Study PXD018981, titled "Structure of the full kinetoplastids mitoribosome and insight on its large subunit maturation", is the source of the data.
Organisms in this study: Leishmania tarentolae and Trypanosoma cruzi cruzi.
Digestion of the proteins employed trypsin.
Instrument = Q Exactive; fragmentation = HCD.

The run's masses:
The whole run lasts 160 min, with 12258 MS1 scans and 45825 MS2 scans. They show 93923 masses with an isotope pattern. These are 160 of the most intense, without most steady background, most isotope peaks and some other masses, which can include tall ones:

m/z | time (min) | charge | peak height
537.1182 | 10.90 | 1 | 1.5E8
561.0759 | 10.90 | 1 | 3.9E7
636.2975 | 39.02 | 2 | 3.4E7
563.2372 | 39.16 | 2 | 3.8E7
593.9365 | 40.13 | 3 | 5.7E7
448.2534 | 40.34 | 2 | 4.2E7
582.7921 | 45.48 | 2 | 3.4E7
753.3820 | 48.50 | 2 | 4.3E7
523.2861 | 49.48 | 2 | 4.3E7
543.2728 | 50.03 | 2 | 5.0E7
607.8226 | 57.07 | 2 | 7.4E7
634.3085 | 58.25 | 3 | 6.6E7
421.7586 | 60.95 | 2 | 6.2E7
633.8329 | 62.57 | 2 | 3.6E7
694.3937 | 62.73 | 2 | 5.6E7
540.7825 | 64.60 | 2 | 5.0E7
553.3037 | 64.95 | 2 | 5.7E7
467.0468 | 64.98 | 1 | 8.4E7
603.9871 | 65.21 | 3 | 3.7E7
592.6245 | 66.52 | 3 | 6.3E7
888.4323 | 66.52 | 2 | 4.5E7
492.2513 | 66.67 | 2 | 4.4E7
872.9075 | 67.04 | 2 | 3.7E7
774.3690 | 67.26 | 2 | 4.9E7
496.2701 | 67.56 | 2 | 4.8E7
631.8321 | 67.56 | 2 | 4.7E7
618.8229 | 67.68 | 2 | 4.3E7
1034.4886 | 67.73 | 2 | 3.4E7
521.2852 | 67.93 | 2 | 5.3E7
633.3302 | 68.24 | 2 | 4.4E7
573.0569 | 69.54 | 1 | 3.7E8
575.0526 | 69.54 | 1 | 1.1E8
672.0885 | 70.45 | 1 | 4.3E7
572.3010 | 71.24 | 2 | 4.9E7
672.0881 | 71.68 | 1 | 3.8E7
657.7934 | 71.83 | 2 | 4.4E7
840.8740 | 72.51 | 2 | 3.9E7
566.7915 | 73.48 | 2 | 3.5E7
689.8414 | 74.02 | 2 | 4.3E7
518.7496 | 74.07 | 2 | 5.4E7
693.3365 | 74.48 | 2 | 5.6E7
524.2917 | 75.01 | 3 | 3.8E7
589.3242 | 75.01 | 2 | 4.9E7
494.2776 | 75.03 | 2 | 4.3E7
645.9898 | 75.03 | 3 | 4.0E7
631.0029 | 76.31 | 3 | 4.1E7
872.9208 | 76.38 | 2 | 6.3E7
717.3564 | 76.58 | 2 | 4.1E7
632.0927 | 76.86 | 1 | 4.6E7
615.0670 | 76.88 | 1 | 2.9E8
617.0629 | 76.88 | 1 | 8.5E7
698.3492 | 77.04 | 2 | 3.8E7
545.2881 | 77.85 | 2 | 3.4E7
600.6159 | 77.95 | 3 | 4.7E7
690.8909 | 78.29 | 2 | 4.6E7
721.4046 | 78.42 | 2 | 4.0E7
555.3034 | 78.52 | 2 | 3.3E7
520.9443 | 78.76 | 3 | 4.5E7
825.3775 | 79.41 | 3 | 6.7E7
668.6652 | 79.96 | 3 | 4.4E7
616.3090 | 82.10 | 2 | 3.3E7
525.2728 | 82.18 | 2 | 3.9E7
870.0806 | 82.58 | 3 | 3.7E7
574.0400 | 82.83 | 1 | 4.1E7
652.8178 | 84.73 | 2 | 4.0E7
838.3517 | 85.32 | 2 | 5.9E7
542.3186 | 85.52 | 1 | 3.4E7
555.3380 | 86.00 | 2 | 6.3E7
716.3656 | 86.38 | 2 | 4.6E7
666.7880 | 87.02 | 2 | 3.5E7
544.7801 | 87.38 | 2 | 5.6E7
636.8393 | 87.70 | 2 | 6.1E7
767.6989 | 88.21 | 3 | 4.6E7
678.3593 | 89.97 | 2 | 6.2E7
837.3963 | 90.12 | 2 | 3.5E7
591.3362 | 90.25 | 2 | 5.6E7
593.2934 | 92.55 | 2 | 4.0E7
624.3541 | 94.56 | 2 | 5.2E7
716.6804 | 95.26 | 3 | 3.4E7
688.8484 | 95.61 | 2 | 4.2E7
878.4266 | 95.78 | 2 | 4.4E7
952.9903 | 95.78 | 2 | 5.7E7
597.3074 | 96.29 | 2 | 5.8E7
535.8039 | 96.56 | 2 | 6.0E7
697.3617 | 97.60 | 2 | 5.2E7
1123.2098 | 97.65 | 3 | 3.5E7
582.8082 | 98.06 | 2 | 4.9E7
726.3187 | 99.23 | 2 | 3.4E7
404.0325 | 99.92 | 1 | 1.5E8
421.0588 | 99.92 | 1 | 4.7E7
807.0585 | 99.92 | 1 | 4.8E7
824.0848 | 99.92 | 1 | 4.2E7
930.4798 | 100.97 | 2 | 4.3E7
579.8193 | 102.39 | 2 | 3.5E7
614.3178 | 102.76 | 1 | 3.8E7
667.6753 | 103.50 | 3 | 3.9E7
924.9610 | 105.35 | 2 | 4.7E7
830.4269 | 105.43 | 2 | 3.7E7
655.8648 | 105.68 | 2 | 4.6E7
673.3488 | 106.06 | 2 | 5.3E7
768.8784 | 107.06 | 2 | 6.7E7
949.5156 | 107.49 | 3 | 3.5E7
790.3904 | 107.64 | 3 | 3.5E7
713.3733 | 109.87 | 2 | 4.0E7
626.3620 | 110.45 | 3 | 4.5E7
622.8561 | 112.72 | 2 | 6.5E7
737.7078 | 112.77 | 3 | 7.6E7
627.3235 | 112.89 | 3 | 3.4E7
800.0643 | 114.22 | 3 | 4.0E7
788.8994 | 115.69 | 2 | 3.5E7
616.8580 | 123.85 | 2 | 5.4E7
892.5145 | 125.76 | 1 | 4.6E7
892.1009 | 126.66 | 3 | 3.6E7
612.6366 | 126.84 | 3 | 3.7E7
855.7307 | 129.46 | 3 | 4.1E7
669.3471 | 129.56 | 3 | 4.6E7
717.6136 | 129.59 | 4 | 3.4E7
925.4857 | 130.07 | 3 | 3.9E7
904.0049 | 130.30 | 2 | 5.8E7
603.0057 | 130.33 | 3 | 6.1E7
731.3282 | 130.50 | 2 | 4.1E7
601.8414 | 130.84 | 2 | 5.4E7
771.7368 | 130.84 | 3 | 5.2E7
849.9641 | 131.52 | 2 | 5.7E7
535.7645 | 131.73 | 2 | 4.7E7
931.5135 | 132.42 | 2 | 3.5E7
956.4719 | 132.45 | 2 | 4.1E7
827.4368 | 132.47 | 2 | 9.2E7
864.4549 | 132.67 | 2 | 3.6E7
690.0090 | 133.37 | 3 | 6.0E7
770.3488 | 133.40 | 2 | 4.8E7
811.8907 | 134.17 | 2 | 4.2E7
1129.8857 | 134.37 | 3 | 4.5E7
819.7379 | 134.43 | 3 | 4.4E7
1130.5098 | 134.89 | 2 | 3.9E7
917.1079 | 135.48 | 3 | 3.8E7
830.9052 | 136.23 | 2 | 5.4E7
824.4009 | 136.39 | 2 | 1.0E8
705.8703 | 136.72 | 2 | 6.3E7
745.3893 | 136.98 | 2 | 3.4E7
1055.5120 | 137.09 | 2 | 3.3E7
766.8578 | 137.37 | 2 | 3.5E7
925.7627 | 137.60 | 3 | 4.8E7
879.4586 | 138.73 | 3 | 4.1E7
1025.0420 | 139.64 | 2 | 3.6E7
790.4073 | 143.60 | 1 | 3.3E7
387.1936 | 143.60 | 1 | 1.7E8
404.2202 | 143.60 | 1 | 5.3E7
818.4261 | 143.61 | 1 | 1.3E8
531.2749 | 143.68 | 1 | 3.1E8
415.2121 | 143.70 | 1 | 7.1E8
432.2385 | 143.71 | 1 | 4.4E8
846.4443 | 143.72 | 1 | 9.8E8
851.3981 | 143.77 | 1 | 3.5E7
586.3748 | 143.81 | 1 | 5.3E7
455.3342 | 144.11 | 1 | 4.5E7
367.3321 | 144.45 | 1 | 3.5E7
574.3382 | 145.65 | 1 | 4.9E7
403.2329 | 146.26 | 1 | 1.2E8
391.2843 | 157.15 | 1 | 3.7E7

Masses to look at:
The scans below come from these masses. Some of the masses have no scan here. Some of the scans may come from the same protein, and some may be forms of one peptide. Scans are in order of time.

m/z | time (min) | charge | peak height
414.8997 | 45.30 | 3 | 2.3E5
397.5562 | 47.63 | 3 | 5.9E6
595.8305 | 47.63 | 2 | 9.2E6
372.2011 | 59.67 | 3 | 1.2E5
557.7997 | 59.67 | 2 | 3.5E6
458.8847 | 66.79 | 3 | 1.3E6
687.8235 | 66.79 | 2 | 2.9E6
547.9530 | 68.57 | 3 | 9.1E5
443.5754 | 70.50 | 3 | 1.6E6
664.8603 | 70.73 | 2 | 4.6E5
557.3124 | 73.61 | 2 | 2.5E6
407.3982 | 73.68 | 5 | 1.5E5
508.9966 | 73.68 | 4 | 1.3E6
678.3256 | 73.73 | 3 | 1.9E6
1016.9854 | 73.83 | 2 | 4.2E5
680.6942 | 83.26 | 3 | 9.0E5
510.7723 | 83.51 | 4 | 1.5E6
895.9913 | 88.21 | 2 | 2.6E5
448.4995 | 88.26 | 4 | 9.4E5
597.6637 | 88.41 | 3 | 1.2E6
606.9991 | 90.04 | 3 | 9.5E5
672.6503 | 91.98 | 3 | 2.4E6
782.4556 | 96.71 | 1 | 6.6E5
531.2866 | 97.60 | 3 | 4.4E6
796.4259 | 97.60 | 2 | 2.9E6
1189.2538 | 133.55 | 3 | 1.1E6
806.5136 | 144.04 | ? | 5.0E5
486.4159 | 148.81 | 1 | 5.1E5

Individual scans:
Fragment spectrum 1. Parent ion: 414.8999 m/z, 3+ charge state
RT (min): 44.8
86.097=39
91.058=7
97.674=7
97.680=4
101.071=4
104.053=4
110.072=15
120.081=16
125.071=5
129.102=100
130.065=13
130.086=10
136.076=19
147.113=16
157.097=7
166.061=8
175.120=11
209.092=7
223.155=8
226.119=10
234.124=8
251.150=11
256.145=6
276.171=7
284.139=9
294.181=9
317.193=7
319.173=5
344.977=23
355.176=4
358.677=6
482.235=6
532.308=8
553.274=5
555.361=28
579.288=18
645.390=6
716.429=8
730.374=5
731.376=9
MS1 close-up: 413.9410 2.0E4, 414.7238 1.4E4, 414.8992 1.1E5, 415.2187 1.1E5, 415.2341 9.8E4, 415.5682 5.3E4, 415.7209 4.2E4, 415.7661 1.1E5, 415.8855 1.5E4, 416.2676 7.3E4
Peaks accounted for: 147.11 y1 | 532.31 y4 | 645.39 y5 | 716.43 y6 | 129.10 y1-18 | 130.09 y1-17 | 226.12 b2-18 | 86.10 Imm-L/I | 101.07 Imm-Q
Top hit: DKPWALEQKK
Posterior probability: 0.90

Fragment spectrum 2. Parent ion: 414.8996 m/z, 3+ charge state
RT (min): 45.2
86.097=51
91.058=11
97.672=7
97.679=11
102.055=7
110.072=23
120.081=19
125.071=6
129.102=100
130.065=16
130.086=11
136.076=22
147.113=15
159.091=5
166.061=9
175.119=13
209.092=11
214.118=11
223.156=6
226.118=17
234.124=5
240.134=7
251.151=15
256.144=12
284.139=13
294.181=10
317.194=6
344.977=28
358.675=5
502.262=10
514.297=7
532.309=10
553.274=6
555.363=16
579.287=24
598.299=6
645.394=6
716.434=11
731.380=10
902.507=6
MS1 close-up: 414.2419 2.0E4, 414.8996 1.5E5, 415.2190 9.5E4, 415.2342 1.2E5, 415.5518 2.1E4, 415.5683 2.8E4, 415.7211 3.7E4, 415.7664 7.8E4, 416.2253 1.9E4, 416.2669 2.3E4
Same precursor as scan 1 and at about the same time. Shared peaks include scan 1's y1, y4, y5 and y6.
Peaks accounted for: 147.11 y1 | 532.31 y4 | 645.39 y5 | 716.43 y6 | 902.51 y7 | 598.30 b5 | 129.10 y1-18 | 130.09 y1-17 | 514.30 y4-18 | 226.12 b2-18 | 86.10 Imm-L/I | 102.06 Imm-E | 159.09 Imm-W
Top hit: DKPWALEQKK
Posterior probability: 0.99

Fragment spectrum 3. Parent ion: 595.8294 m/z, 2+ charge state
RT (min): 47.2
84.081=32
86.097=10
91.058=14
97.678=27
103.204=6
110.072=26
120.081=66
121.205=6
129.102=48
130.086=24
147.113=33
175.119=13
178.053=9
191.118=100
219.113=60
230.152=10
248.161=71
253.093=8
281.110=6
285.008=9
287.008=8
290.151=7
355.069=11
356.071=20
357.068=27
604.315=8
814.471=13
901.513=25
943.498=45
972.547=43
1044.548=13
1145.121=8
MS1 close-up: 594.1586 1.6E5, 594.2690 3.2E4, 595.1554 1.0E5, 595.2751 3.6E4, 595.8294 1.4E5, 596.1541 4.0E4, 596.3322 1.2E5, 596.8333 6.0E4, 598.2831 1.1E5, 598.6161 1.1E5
Peaks accounted for: 147.11 y1 | 248.16 y2 | 901.51 y8 | 972.55 y9 | 219.11 b2 | 290.15 b3 | 604.32 b6 | 943.50 b9 | 1044.55 b10 | 129.10 y1-18 | 130.09 y1-17 | 230.15 y2-18 | 191.12 a2 | 84.08 Imm-K-17 | 86.10 Imm-L/I | 120.08 Imm-F
Top hit: AFASARPLETK
Posterior probability: 0.99

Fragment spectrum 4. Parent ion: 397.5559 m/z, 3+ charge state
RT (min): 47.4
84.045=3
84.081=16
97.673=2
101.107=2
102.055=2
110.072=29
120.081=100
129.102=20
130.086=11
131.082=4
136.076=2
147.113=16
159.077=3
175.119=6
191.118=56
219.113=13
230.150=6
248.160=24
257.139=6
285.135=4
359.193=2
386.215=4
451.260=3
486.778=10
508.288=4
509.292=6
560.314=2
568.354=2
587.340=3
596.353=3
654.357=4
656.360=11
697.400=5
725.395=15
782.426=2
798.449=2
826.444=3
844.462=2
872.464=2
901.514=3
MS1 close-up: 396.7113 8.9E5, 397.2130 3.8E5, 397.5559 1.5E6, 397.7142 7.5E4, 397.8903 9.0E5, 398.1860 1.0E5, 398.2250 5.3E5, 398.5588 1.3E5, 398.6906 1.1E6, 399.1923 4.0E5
Same neutral mass as scan 3, at another charge and at about the same time. Recurring here: scan 3's b2, y1, y2 and y8.
Peaks accounted for: 147.11 y1 | 248.16 y2 | 587.34 y5 | 901.51 y8 | 451.26 y8^2 | 486.78 y9^2 | 560.31 y10^2 | 219.11 b2 | 129.10 y1-18 | 130.09 y1-17 | 230.15 y2-18 | 359.19 y3-18 | 191.12 a2 | 131.08 int. AS-28 | 159.08 int. AS | 386.22 int. ASAR | 84.05 Imm-E-18 | 84.08 Imm-K-17 | 101.11 Imm-K | 102.06 Imm-E | 120.08 Imm-F
Top hit: AFASARPLETK
Posterior probability: 0.99

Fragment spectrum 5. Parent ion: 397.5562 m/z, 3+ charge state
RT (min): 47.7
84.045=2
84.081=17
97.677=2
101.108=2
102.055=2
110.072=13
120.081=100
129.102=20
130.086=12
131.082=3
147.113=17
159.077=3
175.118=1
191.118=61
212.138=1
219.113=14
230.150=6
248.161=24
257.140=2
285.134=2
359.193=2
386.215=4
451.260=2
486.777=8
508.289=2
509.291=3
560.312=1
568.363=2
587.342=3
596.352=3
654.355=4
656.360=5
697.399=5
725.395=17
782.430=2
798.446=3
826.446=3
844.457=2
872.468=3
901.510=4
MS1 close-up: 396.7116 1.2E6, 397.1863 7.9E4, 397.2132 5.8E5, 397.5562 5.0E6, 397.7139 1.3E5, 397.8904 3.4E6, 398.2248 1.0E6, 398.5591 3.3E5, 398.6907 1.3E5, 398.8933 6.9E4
Same precursor as scan 4 and at about the same time. Recurring here: that scan's b2, y1, y2, y5, y8, y8^2, y9^2 and y10^2.
Peaks accounted for: 147.11 y1 | 248.16 y2 | 587.34 y5 | 901.51 y8 | 451.26 y8^2 | 486.78 y9^2 | 560.31 y10^2 | 219.11 b2 | 129.10 y1-18 | 130.09 y1-17 | 230.15 y2-18 | 359.19 y3-18 | 191.12 a2 | 131.08 int. AS-28 | 159.08 int. AS | 386.22 int. ASAR | 84.05 Imm-E-18 | 84.08 Imm-K-17 | 101.11 Imm-K | 102.06 Imm-E | 120.08 Imm-F
Top hit: AFASARPLETK
Posterior probability: 0.99

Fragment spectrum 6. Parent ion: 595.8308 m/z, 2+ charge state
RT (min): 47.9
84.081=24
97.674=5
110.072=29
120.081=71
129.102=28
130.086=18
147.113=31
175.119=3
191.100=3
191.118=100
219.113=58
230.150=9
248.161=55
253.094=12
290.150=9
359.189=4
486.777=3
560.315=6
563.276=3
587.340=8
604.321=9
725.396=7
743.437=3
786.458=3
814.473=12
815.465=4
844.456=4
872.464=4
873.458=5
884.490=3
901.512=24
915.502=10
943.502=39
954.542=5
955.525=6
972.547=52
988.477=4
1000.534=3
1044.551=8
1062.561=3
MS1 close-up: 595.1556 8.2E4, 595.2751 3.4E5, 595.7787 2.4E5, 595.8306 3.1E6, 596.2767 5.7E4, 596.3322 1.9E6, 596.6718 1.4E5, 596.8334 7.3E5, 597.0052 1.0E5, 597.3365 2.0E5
Same neutral mass as scan 5, in a different charge state and at about the same time. Shared peaks include that scan's b2, y1, y2, y5, y8, y9^2 and y10^2.
Peaks accounted for: 147.11 y1 | 248.16 y2 | 587.34 y5 | 743.44 y6 | 901.51 y8 | 972.55 y9 | 486.78 y9^2 | 560.32 y10^2 | 219.11 b2 | 290.15 b3 | 604.32 b6 | 943.50 b9 | 1044.55 b10 | 129.10 y1-18 | 130.09 y1-17 | 230.15 y2-18 | 359.19 y3-18 | 884.49 y8-17 | 954.54 y9-18 | 955.53 y9-17 | 191.12 a2 | 915.50 a9 | 84.08 Imm-K-17 | 120.08 Imm-F
Top hit: AFASARPLETK
Posterior probability: 0.99

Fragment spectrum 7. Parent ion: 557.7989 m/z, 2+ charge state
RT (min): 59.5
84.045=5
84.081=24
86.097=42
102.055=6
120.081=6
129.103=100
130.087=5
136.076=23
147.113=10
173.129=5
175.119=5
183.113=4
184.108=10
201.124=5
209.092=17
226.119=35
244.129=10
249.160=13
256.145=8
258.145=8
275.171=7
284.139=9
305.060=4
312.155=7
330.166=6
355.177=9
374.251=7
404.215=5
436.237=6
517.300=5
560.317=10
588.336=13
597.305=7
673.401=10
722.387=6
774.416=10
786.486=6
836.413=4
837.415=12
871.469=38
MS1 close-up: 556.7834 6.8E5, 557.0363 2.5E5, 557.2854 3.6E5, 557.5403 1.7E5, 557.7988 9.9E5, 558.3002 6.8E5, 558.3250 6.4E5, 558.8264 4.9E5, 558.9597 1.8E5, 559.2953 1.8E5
Compared with scan 2, this peptide measures about 128.09 Da lighter. Recurring here: that scan's y1. Shifted by that mass: that scan's y4 to 404.22 (y3 here), y5 to 517.30 (y4 here), y6 to 588.34 (y5 here), y7 to 774.42 (y6 here).
Peaks accounted for: 147.11 y1 | 275.17 y2 | 404.22 y3 | 517.30 y4 | 588.34 y5 | 774.42 y6 | 871.47 y7 | 436.24 y7^2 | 244.13 b2 | 129.10 y1-18 | 130.09 y1-17 | 258.15 y2-17 | 226.12 b2-18 | 355.18 int. PWA | 597.31 int. PWALE | 84.05 Imm-E-18 | 84.08 Imm-K-17 | 86.10 Imm-L/I | 102.06 Imm-E
Top hit: DKPWALEQK
Posterior probability: 0.99
Likely also present: LSELLADARK, charge 2, m/z 558.32; its peaks: 201.12 b2 | 330.17 b3 | 374.25 y3 | 560.32 y5 | 673.40 y6 | 786.49 y7

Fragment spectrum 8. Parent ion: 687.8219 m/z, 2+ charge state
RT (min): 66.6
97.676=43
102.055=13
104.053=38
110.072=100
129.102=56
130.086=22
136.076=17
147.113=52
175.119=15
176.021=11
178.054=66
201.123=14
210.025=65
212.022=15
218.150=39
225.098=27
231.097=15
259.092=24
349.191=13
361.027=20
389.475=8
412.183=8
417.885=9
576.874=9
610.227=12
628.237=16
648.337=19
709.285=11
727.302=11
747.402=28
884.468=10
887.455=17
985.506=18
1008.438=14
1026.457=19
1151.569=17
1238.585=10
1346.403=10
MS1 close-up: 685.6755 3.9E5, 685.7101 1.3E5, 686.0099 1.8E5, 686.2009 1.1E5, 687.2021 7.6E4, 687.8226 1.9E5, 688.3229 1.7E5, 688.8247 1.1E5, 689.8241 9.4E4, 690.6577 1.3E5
Peaks accounted for: 147.11 y1 | 218.15 y2 | 349.19 y3 | 648.34 y6 | 747.40 y7 | 884.47 y8 | 985.51 y9 | 259.09 b2 | 628.24 b5 | 727.30 b6 | 1026.46 b9 | 129.10 y1-18 | 130.09 y1-17 | 201.12 y2-17 | 610.23 b5-18 | 709.29 b6-18 | 1008.44 b9-18 | 102.06 a1 | 231.10 a2 | 104.05 Imm-M | 110.07 Imm-H
Top hit: EEMTHVAEVMAK
Posterior probability: 0.99

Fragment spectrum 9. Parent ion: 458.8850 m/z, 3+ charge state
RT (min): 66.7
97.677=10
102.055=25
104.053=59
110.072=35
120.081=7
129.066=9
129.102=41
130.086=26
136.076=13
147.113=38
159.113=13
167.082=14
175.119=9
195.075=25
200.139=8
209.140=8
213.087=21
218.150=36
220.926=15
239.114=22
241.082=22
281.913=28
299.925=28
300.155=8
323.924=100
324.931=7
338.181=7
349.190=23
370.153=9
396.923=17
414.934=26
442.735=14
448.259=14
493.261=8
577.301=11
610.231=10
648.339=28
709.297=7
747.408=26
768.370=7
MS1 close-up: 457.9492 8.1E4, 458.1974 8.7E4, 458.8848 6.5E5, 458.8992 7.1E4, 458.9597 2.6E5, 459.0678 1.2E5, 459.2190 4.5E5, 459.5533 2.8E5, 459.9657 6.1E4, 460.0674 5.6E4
The same neutral mass as scan 8, at another charge and at about the same time. Shared peaks include scan 8's y1, y2, y3, y6 and y7.
Peaks accounted for: 147.11 y1 | 218.15 y2 | 349.19 y3 | 448.26 y4 | 577.30 y5 | 648.34 y6 | 747.41 y7 | 442.74 y8^2 | 493.26 y9^2 | 129.10 y1-18 | 130.09 y1-17 | 200.14 y2-18 | 241.08 b2-18 | 610.23 b5-18 | 709.30 b6-18 | 102.06 a1 | 239.11 int. TH | 300.16 int. VAE | 338.18 int. THV | 370.15 int. MTH | 104.05 Imm-M | 110.07 Imm-H
Top hit: EEMTHVAEVMAK
Posterior probability: 0.99

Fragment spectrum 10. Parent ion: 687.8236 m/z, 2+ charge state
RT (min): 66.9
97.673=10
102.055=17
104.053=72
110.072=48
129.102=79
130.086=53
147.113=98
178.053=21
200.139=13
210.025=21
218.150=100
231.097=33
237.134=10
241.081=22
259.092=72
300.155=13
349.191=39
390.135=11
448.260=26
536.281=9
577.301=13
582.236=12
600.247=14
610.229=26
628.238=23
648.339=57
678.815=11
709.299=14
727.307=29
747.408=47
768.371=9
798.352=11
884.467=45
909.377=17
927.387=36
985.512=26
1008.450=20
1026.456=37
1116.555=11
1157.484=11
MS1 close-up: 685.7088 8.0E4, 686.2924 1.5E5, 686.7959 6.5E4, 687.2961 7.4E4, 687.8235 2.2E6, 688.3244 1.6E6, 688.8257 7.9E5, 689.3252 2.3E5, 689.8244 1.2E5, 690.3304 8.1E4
The same neutral mass as scan 9, in a different charge state and at about the same time. The peaks in common include that scan's y1, y2, y3, y4, y5, y6 and y7.
Peaks accounted for: 147.11 y1 | 218.15 y2 | 349.19 y3 | 448.26 y4 | 577.30 y5 | 648.34 y6 | 747.41 y7 | 884.47 y8 | 985.51 y9 | 1116.56 y10 | 259.09 b2 | 390.14 b3 | 628.24 b5 | 727.31 b6 | 798.35 b7 | 927.39 b8 | 1026.46 b9 | 129.10 y1-18 | 130.09 y1-17 | 200.14 y2-18 | 241.08 b2-18 | 610.23 b5-18 | 709.30 b6-18 | 909.38 b8-18 | 1008.45 b9-18 | 102.06 a1 | 231.10 a2 | 600.25 a5 | 678.82 parent-18^2 | 237.13 int. HV | 300.16 int. VAE | 104.05 Imm-M | 110.07 Imm-H
Top hit: EEMTHVAEVMAK
Posterior probability: 0.99

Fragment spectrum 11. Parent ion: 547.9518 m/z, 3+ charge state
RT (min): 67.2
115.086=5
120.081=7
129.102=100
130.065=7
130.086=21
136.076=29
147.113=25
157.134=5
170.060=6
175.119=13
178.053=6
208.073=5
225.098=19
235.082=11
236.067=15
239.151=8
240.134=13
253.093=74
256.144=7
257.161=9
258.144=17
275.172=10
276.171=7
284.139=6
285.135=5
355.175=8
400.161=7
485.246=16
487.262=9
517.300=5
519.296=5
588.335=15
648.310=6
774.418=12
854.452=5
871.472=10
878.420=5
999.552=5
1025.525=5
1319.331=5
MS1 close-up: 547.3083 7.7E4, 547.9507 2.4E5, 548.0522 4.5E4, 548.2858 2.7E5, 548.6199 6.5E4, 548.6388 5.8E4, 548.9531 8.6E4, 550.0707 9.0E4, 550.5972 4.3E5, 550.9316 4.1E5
Compared with scan 7, this peptide measures about 527.25 Da heavier. The peaks in common include scan 7's y1, y2, y4, y5, y6 and y7.
Peaks accounted for: 147.11 y1 | 275.17 y2 | 517.30 y4 | 588.34 y5 | 774.42 y6 | 871.47 y7 | 999.55 y8 | 253.09 b2 | 400.16 b3 | 129.10 y1-18 | 130.09 y1-17 | 257.16 y2-18 | 258.14 y2-17 | 235.08 b2-18 | 225.10 a2 | 256.14 int. PW-28 | 276.17 int. FK | 284.14 int. PW | 285.14 int. HF | 355.18 int. PWA | 519.30 int. FKDK | 120.08 Imm-F
Top hit: DHFKDKPWALEQK
Posterior probability: 0.99

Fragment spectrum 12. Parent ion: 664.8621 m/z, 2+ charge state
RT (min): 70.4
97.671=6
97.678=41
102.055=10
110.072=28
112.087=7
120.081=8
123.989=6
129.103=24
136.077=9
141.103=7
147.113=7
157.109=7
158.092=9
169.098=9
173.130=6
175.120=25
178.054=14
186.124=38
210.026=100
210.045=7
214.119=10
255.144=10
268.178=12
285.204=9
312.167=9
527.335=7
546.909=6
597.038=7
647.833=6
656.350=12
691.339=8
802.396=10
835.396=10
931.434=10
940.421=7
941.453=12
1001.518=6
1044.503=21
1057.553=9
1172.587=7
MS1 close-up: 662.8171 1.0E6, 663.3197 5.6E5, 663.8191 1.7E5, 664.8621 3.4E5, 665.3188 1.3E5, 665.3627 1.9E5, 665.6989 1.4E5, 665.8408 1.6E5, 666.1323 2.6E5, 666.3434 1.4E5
Peaks accounted for: 175.12 y1 | 802.40 y6 | 931.43 y7 | 1044.50 y8 | 285.20 b2 | 527.34 b4 | 1057.55 b8 | 157.11 y1-18 | 158.09 y1-17 | 255.14 y2-17 | 312.17 y3-17 | 268.18 b2-17 | 656.35 parent-17^2 | 102.06 Imm-E | 112.09 Imm-R-17 | 120.08 Imm-F | 136.08 Imm-Y
Top hit: KRLEYFYGPR
Posterior probability: 0.99

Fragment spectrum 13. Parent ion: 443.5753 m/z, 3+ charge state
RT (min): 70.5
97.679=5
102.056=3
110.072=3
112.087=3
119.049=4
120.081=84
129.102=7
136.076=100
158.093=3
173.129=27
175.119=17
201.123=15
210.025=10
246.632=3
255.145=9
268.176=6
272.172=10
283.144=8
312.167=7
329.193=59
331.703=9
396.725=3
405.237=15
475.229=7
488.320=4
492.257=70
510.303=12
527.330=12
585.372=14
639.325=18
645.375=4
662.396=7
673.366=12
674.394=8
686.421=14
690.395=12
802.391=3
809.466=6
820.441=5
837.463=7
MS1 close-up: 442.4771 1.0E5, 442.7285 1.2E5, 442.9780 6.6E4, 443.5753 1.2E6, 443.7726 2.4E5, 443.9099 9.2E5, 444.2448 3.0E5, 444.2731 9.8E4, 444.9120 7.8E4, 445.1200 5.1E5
The same neutral mass as scan 12, at another charge and at about the same time. The peaks in common include that scan's b4, y1 and y6.
Peaks accounted for: 175.12 y1 | 272.17 y2 | 329.19 y3 | 492.26 y4 | 246.63 y4^2 | 639.33 y5 | 802.39 y6 | 527.33 b4 | 690.40 b5 | 837.46 b6 | 158.09 y1-17 | 255.15 y2-17 | 312.17 y3-17 | 475.23 y4-17 | 268.18 b2-17 | 510.30 b4-17 | 673.37 b5-17 | 820.44 b6-17 | 662.40 a5 | 809.47 a6 | 102.06 Imm-E | 112.09 Imm-R-17 | 120.08 Imm-F | 136.08 Imm-Y
Top hit: KRLEYFYGPR
Posterior probability: 0.99

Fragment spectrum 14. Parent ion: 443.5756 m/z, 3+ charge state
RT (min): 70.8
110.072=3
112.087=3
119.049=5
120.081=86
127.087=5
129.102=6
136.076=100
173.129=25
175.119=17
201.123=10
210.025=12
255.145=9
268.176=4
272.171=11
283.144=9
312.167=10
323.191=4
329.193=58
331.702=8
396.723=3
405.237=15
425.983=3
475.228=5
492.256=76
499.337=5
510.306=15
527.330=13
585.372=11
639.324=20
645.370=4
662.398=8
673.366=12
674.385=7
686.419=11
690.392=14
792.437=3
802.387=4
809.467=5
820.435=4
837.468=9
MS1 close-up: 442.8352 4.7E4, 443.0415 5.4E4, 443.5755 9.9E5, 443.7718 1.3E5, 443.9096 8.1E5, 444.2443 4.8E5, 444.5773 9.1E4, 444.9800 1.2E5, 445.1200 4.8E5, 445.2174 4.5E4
The same precursor as scan 13 and at about the same time. Recurring here: that scan's b5, b6, y1, y2, y3, y4, y5 and y6.
Peaks accounted for: 175.12 y1 | 272.17 y2 | 329.19 y3 | 492.26 y4 | 639.32 y5 | 802.39 y6 | 527.33 b4 | 690.39 b5 | 837.47 b6 | 255.15 y2-17 | 312.17 y3-17 | 475.23 y4-17 | 268.18 b2-17 | 510.31 b4-17 | 673.37 b5-17 | 820.44 b6-17 | 499.34 a4 | 662.40 a5 | 809.47 a6 | 112.09 Imm-R-17 | 120.08 Imm-F | 136.08 Imm-Y
Top hit: KRLEYFYGPR
Posterior probability: 0.99

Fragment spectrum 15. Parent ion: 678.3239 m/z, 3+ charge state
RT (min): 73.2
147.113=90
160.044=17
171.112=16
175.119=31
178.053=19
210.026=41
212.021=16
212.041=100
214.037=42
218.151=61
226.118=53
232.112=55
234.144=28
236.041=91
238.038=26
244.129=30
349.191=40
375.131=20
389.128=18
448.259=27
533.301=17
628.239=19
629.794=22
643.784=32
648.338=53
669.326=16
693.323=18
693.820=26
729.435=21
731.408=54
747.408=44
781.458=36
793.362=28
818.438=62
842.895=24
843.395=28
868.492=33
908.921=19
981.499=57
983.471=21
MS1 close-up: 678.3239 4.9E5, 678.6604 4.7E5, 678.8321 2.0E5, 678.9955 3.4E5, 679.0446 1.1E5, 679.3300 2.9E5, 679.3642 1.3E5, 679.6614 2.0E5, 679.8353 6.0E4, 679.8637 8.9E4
Against scan 9, this peptide measures about 658.32 Da heavier. The peaks in common include scan 9's y1, y2, y3, y4, y6 and y7.
Peaks accounted for: 147.11 y1 | 218.15 y2 | 349.19 y3 | 448.26 y4 | 648.34 y6 | 747.41 y7 | 375.13 b3 | 643.78 b10^2 | 693.32 b11^2 | 793.36 b13^2 | 842.90 b14^2 | 232.11 a2 | 693.82 b11^2 M+1 | 843.40 b14^2 M+1
Top hit: C[Carbamidomethyl]VDKREEMTHVAEVMAK
Posterior probability: 0.90

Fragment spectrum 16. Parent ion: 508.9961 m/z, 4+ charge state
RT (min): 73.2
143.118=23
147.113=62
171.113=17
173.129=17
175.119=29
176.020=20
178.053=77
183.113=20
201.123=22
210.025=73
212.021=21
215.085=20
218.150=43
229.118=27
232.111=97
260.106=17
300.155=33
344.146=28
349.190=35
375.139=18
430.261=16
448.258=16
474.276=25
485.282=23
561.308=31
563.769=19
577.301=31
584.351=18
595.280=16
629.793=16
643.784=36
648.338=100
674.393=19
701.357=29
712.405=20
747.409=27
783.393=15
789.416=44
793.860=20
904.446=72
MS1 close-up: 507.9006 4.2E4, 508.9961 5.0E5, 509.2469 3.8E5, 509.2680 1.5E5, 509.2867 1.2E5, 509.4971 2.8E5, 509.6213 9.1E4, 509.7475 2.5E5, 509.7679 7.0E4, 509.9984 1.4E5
Same neutral mass as scan 15, at another charge and at about the same time. Recurring here: that scan's b10^2, y1, y2, y3, y4, y6 and y7.
Peaks accounted for: 147.11 y1 | 218.15 y2 | 349.19 y3 | 448.26 y4 | 577.30 y5 | 648.34 y6 | 747.41 y7 | 260.11 b2 | 643.78 b10^2 | 201.12 y2-17 | 232.11 a2 | 300.16 int. VAE
Top hit: C[Carbamidomethyl]VDKREEMTHVAEVMAK
Posterior probability: 0.99

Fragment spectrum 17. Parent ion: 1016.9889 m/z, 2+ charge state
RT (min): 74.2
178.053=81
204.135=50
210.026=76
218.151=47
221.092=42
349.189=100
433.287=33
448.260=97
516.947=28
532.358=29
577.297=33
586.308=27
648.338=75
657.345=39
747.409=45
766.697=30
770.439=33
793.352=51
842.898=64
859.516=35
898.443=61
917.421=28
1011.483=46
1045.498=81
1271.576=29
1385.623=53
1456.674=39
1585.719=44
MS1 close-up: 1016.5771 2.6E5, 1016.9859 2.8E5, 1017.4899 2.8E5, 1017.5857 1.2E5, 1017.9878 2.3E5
Same neutral mass as scan 16, in a different charge state. The peaks in common include that scan's y2, y3, y4, y5, y6 and y7.
Peaks accounted for: 218.15 y2 | 349.19 y3 | 448.26 y4 | 577.30 y5 | 648.34 y6 | 747.41 y7 | 917.42 b7 | 1385.62 b11 | 1456.67 b12 | 1585.72 b13 | 793.35 b13^2 | 842.90 b14^2
Top hit: C[Carbamidomethyl]VDKREEMTHVAEVMAK
Posterior probability: 0.90

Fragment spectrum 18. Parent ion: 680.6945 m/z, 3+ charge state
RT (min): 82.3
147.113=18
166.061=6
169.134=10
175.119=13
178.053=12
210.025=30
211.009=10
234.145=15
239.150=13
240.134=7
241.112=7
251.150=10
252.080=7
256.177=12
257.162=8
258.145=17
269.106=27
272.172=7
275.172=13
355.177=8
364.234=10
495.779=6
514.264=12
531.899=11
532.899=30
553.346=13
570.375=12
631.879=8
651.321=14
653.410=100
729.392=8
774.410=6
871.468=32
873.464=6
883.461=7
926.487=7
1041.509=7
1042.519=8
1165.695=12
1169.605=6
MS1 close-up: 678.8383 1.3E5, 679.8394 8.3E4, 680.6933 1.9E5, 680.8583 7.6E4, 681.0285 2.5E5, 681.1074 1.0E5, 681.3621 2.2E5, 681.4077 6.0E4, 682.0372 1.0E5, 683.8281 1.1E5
Compared with scan 11, this peptide measures about 398.23 Da heavier. Recurring here: that scan's y1, y2, y6 and y7. Shifted by that mass: that scan's b2 to 651.32 (b5 here).
Peaks accounted for: 147.11 y1 | 275.17 y2 | 774.41 y6 | 871.47 y7 | 514.26 b4 | 651.32 b5 | 926.49 b7 | 1041.51 b8 | 1169.61 b9 | 883.46 b14^2 | 257.16 y2-18 | 258.15 y2-17 | 355.18 int. PWA | 1042.52 b8 M+1
Top hit: ELRDHFKDKPWALEQK
Posterior probability: 0.99

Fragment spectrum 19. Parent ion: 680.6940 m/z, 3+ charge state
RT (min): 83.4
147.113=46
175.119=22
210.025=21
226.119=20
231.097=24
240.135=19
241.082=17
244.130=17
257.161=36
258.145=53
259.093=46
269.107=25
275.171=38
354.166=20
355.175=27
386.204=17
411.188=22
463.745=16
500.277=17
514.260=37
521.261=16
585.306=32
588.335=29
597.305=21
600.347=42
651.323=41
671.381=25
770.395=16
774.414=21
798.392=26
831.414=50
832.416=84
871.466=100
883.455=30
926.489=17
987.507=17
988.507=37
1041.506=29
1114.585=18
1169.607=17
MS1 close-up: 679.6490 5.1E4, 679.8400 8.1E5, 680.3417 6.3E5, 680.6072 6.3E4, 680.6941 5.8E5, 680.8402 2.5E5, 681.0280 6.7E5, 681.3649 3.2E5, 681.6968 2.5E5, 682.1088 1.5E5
The same precursor as scan 18. Shared peaks include scan 18's b7, b8, b9, b14^2, y1, y2, y6 and y7.
Peaks accounted for: 147.11 y1 | 275.17 y2 | 588.34 y5 | 774.41 y6 | 871.47 y7 | 1114.59 y9 | 514.26 b4 | 651.32 b5 | 798.39 b6 | 926.49 b7 | 463.75 b7^2 | 1041.51 b8 | 521.26 b8^2 | 1169.61 b9 | 585.31 b9^2 | 883.46 b14^2 | 257.16 y2-18 | 258.15 y2-17 | 386.20 y3-18 | 770.40 a6 | 244.13 int. KD | 355.18 int. PWA | 597.31 int. PWALE
Top hit: ELRDHFKDKPWALEQK
Posterior probability: 0.99

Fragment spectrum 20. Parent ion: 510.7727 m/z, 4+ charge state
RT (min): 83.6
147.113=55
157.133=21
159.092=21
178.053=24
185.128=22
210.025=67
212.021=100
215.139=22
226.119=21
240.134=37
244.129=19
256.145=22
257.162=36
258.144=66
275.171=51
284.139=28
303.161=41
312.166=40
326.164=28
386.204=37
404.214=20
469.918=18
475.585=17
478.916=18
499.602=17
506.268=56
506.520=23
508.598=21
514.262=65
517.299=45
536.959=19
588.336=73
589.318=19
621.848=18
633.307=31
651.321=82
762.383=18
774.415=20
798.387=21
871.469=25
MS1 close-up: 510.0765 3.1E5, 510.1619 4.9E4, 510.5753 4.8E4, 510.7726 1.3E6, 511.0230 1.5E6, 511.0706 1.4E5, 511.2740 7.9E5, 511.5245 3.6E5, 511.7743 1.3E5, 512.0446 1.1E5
The same neutral mass as scan 18, in a different charge state. The peaks in common include that scan's b4, b5, y1, y2, y6 and y7.
Peaks accounted for: 147.11 y1 | 275.17 y2 | 404.21 y3 | 517.30 y4 | 588.34 y5 | 774.42 y6 | 871.47 y7 | 621.85 y10^2 | 514.26 b4 | 651.32 b5 | 326.16 b5^2 | 798.39 b6 | 508.60 b12^3 | 257.16 y2-18 | 258.14 y2-17 | 386.20 y3-18 | 633.31 b5-18 | 215.14 a2 | 506.27 parent-18^4 | 506.52 parent-17^4 | 157.13 int. AL-28 | 185.13 int. AL | 244.13 int. KD | 256.15 int. PW-28 | 284.14 int. PW | 159.09 Imm-W
Top hit: ELRDHFKDKPWALEQK
Posterior probability: 0.99

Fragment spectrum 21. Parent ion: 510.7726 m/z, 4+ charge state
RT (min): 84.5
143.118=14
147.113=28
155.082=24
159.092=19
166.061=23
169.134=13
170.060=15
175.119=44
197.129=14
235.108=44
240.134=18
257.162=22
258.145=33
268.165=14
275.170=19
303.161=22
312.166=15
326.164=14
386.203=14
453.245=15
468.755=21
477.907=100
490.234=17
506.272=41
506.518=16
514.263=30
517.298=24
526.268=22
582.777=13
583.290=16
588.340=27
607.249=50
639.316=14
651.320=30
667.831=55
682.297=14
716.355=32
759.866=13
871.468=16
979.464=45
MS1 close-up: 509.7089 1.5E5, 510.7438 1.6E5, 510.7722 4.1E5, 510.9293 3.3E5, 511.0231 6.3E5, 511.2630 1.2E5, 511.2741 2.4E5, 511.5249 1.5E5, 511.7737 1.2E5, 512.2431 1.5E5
The same neutral mass as scan 18, at another charge, but 2 min later. The peaks in common include that scan's b4, b5, y1, y2 and y7.
Peaks accounted for: 147.11 y1 | 275.17 y2 | 517.30 y4 | 588.34 y5 | 871.47 y7 | 514.26 b4 | 651.32 b5 | 326.16 b5^2 | 257.16 y2-18 | 258.15 y2-17 | 386.20 y3-18 | 506.27 parent-18^4 | 506.52 parent-17^4 | 159.09 Imm-W
Top hit: ELRDHFKDKPWALEQK
Posterior probability: 0.90

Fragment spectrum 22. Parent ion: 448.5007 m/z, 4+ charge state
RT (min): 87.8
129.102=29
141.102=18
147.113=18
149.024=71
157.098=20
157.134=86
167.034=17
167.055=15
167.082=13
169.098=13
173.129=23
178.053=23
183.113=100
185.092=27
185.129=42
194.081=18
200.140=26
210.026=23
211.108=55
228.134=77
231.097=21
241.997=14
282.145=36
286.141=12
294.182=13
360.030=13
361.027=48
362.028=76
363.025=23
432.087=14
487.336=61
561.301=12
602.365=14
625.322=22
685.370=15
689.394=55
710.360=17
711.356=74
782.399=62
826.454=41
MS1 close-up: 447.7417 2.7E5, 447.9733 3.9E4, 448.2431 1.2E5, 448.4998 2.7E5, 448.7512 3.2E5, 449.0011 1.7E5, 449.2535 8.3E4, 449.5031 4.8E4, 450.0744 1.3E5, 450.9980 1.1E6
Peaks accounted for: 147.11 y1 | 487.34 y4 | 602.37 y5 | 689.39 y6 | 826.45 y7 | 685.37 y12^2 | 228.13 b2 | 129.10 y1-18 | 211.11 b2-17 | 200.14 a2 | 282.15 int. PPS | 625.32 int. PPSITE
Top hit: LNPPSITELHSDLRAK
Posterior probability: 0.90

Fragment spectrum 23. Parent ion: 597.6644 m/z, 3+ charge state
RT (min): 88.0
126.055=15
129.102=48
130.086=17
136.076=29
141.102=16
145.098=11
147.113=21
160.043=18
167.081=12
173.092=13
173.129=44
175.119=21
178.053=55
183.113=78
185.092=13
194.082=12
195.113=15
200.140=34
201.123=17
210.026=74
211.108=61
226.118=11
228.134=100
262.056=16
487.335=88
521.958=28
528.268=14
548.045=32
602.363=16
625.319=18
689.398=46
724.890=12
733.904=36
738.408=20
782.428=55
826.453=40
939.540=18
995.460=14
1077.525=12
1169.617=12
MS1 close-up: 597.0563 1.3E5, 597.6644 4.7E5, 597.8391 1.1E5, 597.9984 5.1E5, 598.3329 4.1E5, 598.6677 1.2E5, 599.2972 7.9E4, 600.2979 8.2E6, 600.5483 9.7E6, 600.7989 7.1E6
The same neutral mass as scan 22, in a different charge state and at about the same time. The peaks in common include that scan's b2, y1, y4, y5, y6 and y7.
Peaks accounted for: 147.11 y1 | 487.34 y4 | 602.36 y5 | 689.40 y6 | 826.45 y7 | 939.54 y8 | 733.90 y13^2 | 782.43 y14^2 | 521.96 y14^3 | 228.13 b2 | 129.10 y1-18 | 130.09 y1-17 | 201.12 y2-17 | 724.89 y13-18^2 | 211.11 b2-17 | 200.14 a2 | 167.08 int. PS-18 | 185.09 int. PS | 195.11 int. PP | 528.27 int. PSITE | 625.32 int. PPSITE
Top hit: LNPPSITELHSDLRAK
Posterior probability: 0.99

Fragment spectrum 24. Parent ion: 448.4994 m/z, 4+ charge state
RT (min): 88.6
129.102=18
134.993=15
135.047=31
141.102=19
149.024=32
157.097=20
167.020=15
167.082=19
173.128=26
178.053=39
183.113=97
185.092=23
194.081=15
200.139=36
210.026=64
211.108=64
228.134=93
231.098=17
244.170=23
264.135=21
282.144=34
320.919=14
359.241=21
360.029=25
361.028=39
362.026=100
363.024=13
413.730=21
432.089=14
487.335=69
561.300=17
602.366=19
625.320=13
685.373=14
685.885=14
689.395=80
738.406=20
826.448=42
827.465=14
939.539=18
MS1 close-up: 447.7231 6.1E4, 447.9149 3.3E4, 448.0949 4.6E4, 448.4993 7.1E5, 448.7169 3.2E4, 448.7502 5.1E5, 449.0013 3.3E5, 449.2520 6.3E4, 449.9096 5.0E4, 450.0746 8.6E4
The same neutral mass as scan 23, in a different charge state. Recurring here: that scan's b2, y4, y5, y6, y7 and y8.
Peaks accounted for: 487.34 y4 | 244.17 y4^2 | 602.37 y5 | 689.40 y6 | 826.45 y7 | 413.73 y7^2 | 939.54 y8 | 685.37 y12^2 | 228.13 b2 | 129.10 y1-18 | 211.11 b2-17 | 200.14 a2 | 264.14 int. PPS-18 | 282.14 int. PPS | 625.32 int. PPSITE
Top hit: LNPPSITELHSDLRAK
Posterior probability: 0.90

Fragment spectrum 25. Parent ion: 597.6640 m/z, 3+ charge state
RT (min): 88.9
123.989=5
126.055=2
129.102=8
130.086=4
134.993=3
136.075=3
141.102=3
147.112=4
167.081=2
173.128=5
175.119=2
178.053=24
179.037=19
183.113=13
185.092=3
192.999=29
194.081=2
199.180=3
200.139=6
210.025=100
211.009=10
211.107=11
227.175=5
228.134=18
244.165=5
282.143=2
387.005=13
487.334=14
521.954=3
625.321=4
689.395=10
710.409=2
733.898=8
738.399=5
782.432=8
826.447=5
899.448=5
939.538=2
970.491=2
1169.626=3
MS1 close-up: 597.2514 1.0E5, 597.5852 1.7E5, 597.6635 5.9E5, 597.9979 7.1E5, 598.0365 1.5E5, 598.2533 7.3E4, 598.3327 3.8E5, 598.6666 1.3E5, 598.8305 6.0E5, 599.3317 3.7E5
Same precursor as scan 23. The peaks in common include scan 23's y1, y4, y6, y7, y8, y13^2, y14^2 and y14^3.
Peaks accounted for: 147.11 y1 | 487.33 y4 | 689.40 y6 | 826.45 y7 | 939.54 y8 | 1169.63 y10 | 733.90 y13^2 | 782.43 y14^2 | 521.95 y14^3 | 228.13 b2 | 129.10 y1-18 | 130.09 y1-17 | 211.11 b2-17 | 200.14 a2 | 282.14 int. PPS | 625.32 int. PPSITE
Top hit: LNPPSITELHSDLRAK
Posterior probability: 0.99

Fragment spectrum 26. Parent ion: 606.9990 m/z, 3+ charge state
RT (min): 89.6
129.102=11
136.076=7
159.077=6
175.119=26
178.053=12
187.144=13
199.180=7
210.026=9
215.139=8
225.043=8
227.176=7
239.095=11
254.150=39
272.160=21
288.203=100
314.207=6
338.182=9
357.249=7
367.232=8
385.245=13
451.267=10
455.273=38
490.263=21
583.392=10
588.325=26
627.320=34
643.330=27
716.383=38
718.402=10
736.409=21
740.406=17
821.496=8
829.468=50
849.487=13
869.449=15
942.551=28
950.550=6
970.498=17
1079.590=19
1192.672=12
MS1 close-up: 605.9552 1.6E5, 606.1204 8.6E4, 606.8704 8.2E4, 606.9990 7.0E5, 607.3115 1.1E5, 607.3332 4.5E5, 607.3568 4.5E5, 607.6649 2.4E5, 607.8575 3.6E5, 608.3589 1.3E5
Peaks accounted for: 175.12 y1 | 288.20 y2 | 490.26 y4 | 627.32 y5 | 740.41 y6 | 869.45 y7 | 970.50 y8 | 455.27 b4 | 736.41 b7 | 849.49 b8 | 950.55 b9 | 1079.59 b10 | 1192.67 b11 | 718.40 b7-18 | 588.33 b11-17^2 | 821.50 a8 | 187.14 int. IT-28 | 215.14 int. IT | 338.18 int. LHS
Top hit: ARLNPPSITELHSDLR
Posterior probability: 0.99

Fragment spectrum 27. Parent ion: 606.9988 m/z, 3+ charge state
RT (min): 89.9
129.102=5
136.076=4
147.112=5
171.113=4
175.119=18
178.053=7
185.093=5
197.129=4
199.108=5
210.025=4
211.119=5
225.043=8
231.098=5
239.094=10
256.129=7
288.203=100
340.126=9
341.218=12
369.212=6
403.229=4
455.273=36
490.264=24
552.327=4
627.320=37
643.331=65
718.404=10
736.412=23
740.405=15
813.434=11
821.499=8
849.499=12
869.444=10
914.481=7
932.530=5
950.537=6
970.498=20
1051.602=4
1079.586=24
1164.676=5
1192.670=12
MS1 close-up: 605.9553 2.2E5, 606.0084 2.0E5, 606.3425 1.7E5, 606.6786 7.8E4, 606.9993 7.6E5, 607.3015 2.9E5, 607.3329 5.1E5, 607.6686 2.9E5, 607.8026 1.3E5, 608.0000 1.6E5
The same precursor as scan 26 and at about the same time. Shared peaks include scan 26's b11, y1, y2, y4, y5, y6, y7 and y8.
Peaks accounted for: 175.12 y1 | 288.20 y2 | 403.23 y3 | 490.26 y4 | 627.32 y5 | 740.41 y6 | 869.44 y7 | 970.50 y8 | 455.27 b4 | 552.33 b5 | 736.41 b7 | 849.50 b8 | 950.54 b9 | 1079.59 b10 | 1192.67 b11 | 211.12 b2-17 | 718.40 b7-18 | 932.53 b9-18 | 821.50 a8 | 1164.68 a11 | 185.09 int. PS | 231.10 int. TE | 340.13 int. HSD
Top hit: ARLNPPSITELHSDLR
Posterior probability: 0.99

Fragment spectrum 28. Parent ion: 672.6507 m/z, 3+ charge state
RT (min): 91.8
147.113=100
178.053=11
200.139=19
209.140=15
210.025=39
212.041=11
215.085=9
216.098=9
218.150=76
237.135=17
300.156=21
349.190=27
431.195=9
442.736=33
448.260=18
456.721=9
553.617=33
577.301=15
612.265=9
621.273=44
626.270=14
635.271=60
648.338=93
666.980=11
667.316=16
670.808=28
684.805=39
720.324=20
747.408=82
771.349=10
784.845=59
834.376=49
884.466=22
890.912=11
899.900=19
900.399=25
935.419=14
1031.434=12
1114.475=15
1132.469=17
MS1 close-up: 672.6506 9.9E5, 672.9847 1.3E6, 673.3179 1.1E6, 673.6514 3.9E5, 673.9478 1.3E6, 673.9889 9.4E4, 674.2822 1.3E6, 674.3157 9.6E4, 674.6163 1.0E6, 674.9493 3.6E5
Relative to scan 15, this peptide measures about 17.02 Da lighter. Recurring here: scan 15's y1, y2, y3, y4, y6 and y7. Shifted by that mass, divided by the ion's charge: scan 15's b10^2 to 635.27, b11^2 to 684.81, b13^2 to 784.85, b14^2 to 834.38.
Peaks accounted for: 147.11 y1 | 218.15 y2 | 349.19 y3 | 448.26 y4 | 577.30 y5 | 648.34 y6 | 747.41 y7 | 884.47 y8 | 442.74 y8^2 | 553.62 y14^3 | 771.35 b6 | 1031.43 b8 | 1132.47 b9 | 635.27 b10^2 | 684.81 b11^2 | 720.32 b12^2 | 784.85 b13^2 | 834.38 b14^2 | 899.90 b15^2 | 935.42 b16^2 | 200.14 y2-18 | 1114.48 b9-18 | 626.27 b10-18^2 | 215.09 a2 | 666.98 parent-17^3 | 209.14 int. HV-28 | 237.14 int. HV | 300.16 int. VAE | 431.20 int. AEVM | 667.32 parent-17^3 M+1 | 900.40 b15^2 M+1
Top hit: C[Pyro-carbamidomethyl]VDKREEMTHVAEVMAK
Posterior probability: 0.65

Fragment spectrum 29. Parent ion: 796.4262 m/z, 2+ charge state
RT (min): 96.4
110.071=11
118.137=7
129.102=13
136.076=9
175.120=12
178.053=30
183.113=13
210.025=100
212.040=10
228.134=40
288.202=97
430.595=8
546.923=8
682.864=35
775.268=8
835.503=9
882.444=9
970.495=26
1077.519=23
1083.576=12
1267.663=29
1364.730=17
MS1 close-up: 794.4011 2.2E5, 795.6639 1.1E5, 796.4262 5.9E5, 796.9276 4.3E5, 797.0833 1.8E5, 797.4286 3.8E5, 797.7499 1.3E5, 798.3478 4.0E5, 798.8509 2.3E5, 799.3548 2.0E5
Against scan 25, this peptide measures about 199.13 Da lighter. The peaks in common include that scan's b2. Shifted by that mass, divided by the ion's charge: that scan's y4 to 288.20 (y2 here), y10 to 970.50 (y8 here), y14^2 to 682.86 (y12^2 here).
Peaks accounted for: 175.12 y1 | 288.20 y2 | 970.50 y8 | 1083.58 y9 | 1267.66 y11 | 1364.73 y12 | 682.86 y12^2 | 228.13 b2 | 110.07 Imm-H
Top hit: LNPPSITELHSDLR
Posterior probability: 0.90

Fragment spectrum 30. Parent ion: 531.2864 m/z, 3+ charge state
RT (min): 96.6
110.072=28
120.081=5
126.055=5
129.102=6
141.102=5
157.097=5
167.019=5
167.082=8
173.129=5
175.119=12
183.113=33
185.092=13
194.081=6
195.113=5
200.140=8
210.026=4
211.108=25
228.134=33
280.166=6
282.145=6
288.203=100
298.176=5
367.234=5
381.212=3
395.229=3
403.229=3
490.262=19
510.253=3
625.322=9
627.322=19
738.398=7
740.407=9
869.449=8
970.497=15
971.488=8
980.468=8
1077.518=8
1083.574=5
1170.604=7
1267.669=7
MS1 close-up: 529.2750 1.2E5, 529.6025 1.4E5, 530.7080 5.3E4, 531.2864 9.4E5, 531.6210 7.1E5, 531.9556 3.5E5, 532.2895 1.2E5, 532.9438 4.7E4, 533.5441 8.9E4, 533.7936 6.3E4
The same neutral mass as scan 29, in a different charge state and at about the same time. Recurring here: scan 29's b2, y1, y2, y8, y9 and y11.
Peaks accounted for: 175.12 y1 | 288.20 y2 | 403.23 y3 | 490.26 y4 | 627.32 y5 | 740.41 y6 | 869.45 y7 | 970.50 y8 | 1083.57 y9 | 1170.60 y10 | 1267.67 y11 | 228.13 b2 | 625.32 y11-18^2 | 211.11 b2-17 | 200.14 a2 | 157.10 int. PS-28 | 167.08 int. PS-18 | 185.09 int. PS | 195.11 int. PP | 280.17 int. PSI-18 | 282.15 int. PPS | 298.18 int. PSI | 395.23 int. PPSI | 110.07 Imm-H
Top hit: LNPPSITELHSDLR
Posterior probability: 0.99

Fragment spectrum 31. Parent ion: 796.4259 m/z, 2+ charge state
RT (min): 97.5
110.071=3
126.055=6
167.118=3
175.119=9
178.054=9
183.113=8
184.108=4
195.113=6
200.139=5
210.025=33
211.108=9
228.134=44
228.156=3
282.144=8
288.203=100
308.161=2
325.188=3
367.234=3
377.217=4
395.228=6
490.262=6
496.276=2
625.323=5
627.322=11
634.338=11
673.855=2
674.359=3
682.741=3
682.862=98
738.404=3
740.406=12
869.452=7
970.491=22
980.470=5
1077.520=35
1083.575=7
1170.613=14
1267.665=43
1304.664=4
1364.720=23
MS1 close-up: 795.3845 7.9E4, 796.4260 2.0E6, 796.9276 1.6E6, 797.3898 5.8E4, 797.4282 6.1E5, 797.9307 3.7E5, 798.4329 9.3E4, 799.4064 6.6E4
Same neutral mass as scan 30, in a different charge state. Recurring here: scan 30's y4, y5, y6, y7, y8, y9, y10 and y11.
Peaks accounted for: 175.12 y1 | 288.20 y2 | 490.26 y4 | 627.32 y5 | 740.41 y6 | 869.45 y7 | 970.49 y8 | 1083.58 y9 | 1170.61 y10 | 1267.67 y11 | 634.34 y11^2 | 1364.72 y12 | 682.86 y12^2 | 228.13 b2 | 325.19 b3 | 673.86 y12-18^2 | 211.11 b2-17 | 308.16 b3-17 | 200.14 a2 | 167.12 int. PP-28 | 195.11 int. PP | 282.14 int. PPS | 395.23 int. PPSI | 496.28 int. PPSIT | 625.32 int. PPSITE | 110.07 Imm-H | 674.36 y12-18^2 M+1
Top hit: LNPPSITELHSDLR
Posterior probability: 0.99

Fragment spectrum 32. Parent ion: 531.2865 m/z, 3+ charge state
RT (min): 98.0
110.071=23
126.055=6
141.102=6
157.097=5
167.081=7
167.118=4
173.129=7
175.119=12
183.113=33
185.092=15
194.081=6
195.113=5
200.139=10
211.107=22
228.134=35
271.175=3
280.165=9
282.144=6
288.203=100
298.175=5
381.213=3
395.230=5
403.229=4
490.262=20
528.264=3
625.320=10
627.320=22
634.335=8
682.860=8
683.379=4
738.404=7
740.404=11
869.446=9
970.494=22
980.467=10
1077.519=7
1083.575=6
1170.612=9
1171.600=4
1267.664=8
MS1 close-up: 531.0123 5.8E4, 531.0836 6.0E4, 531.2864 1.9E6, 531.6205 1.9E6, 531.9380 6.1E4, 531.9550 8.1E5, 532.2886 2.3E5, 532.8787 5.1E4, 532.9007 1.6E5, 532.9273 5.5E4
Same neutral mass as scan 29, in a different charge state, but 2 min later. The peaks in common include scan 29's b2, y1, y2, y8, y9, y11 and y12^2.
Peaks accounted for: 175.12 y1 | 288.20 y2 | 403.23 y3 | 490.26 y4 | 627.32 y5 | 740.40 y6 | 869.45 y7 | 970.49 y8 | 1083.58 y9 | 1170.61 y10 | 1267.66 y11 | 634.34 y11^2 | 682.86 y12^2 | 228.13 b2 | 271.18 y2-17 | 211.11 b2-17 | 1171.60 b11-18 | 200.14 a2 | 157.10 int. PS-28 | 167.08 int. PS-18 | 167.12 int. PP-28 | 185.09 int. PS | 195.11 int. PP | 280.17 int. PSI-18 | 282.14 int. PPS | 298.18 int. PSI | 395.23 int. PPSI | 528.26 int. PSITE | 625.32 int. PPSITE | 110.07 Imm-H
Top hit: LNPPSITELHSDLR
Posterior probability: 0.99

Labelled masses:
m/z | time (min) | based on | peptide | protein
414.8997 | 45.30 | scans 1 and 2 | DKPWALEQKK | Uncharacterized protein (A0A640L1K6)
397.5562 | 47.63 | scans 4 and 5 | AFASARPLETK | Uncharacterized protein (A0A640L1K6)
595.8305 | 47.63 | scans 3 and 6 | AFASARPLETK | Uncharacterized protein (A0A640L1K6)
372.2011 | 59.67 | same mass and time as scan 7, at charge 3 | DKPWALEQK | Uncharacterized protein (A0A640L1K6)
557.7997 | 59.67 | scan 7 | DKPWALEQK | Uncharacterized protein (A0A640L1K6)
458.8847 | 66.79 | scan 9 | EEMTHVAEVMAK | Uncharacterized protein (A0A640L1K6)
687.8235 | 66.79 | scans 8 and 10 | EEMTHVAEVMAK | Uncharacterized protein (A0A640L1K6)
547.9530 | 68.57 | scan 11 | DHFKDKPWALEQK | Uncharacterized protein (A0A640L1K6)
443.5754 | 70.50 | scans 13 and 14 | KRLEYFYGPR | Uncharacterized protein (A0A640L1K6)
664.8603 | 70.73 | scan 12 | KRLEYFYGPR | Uncharacterized protein (A0A640L1K6)
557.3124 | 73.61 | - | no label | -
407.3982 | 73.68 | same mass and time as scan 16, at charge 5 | C[Carbamidomethyl]VDKREEMTHVAEVMAK | Uncharacterized protein (A0A640L1K6)
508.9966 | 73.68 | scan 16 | C[Carbamidomethyl]VDKREEMTHVAEVMAK | Uncharacterized protein (A0A640L1K6)
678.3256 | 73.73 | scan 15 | C[Carbamidomethyl]VDKREEMTHVAEVMAK | Uncharacterized protein (A0A640L1K6)
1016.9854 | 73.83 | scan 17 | C[Carbamidomethyl]VDKREEMTHVAEVMAK | Uncharacterized protein (A0A640L1K6)
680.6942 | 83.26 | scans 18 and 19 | ELRDHFKDKPWALEQK | Uncharacterized protein (A0A640L1K6)
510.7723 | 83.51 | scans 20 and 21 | ELRDHFKDKPWALEQK | Uncharacterized protein (A0A640L1K6)
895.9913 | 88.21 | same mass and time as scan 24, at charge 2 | LNPPSITELHSDLRAK | Uncharacterized protein (A0A640L1K6)
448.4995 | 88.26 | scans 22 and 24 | LNPPSITELHSDLRAK | Uncharacterized protein (A0A640L1K6)
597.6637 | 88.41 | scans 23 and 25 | LNPPSITELHSDLRAK | Uncharacterized protein (A0A640L1K6)
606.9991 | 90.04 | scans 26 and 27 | ARLNPPSITELHSDLR | Uncharacterized protein (A0A640L1K6)
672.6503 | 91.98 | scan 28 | C[Pyro-carbamidomethyl]VDKREEMTHVAEVMAK (uncertain) | Uncharacterized protein (A0A640L1K6), if the peptide is right
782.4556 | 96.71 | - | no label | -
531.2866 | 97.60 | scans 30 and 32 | LNPPSITELHSDLR | Uncharacterized protein (A0A640L1K6)
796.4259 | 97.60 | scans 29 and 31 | LNPPSITELHSDLR | Uncharacterized protein (A0A640L1K6)
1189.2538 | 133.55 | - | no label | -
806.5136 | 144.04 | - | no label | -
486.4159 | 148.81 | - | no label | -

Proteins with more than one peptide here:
- Scans 1, 2, 3, 4, 5, 6, 7, 8, 9, 10, 11, 12, 13, 14, 15, 16, 17, 18, 19, 20, 21, 22, 23, 24, 25, 26, 27, 29, 30, 31 and 32: 11 peptides of Uncharacterized protein (LtaPh_3658400, A0A640L1K6). These scans cover residues 212-228, 233-261 and 265-290 of its 322 residues. Scan 28 may belong here too.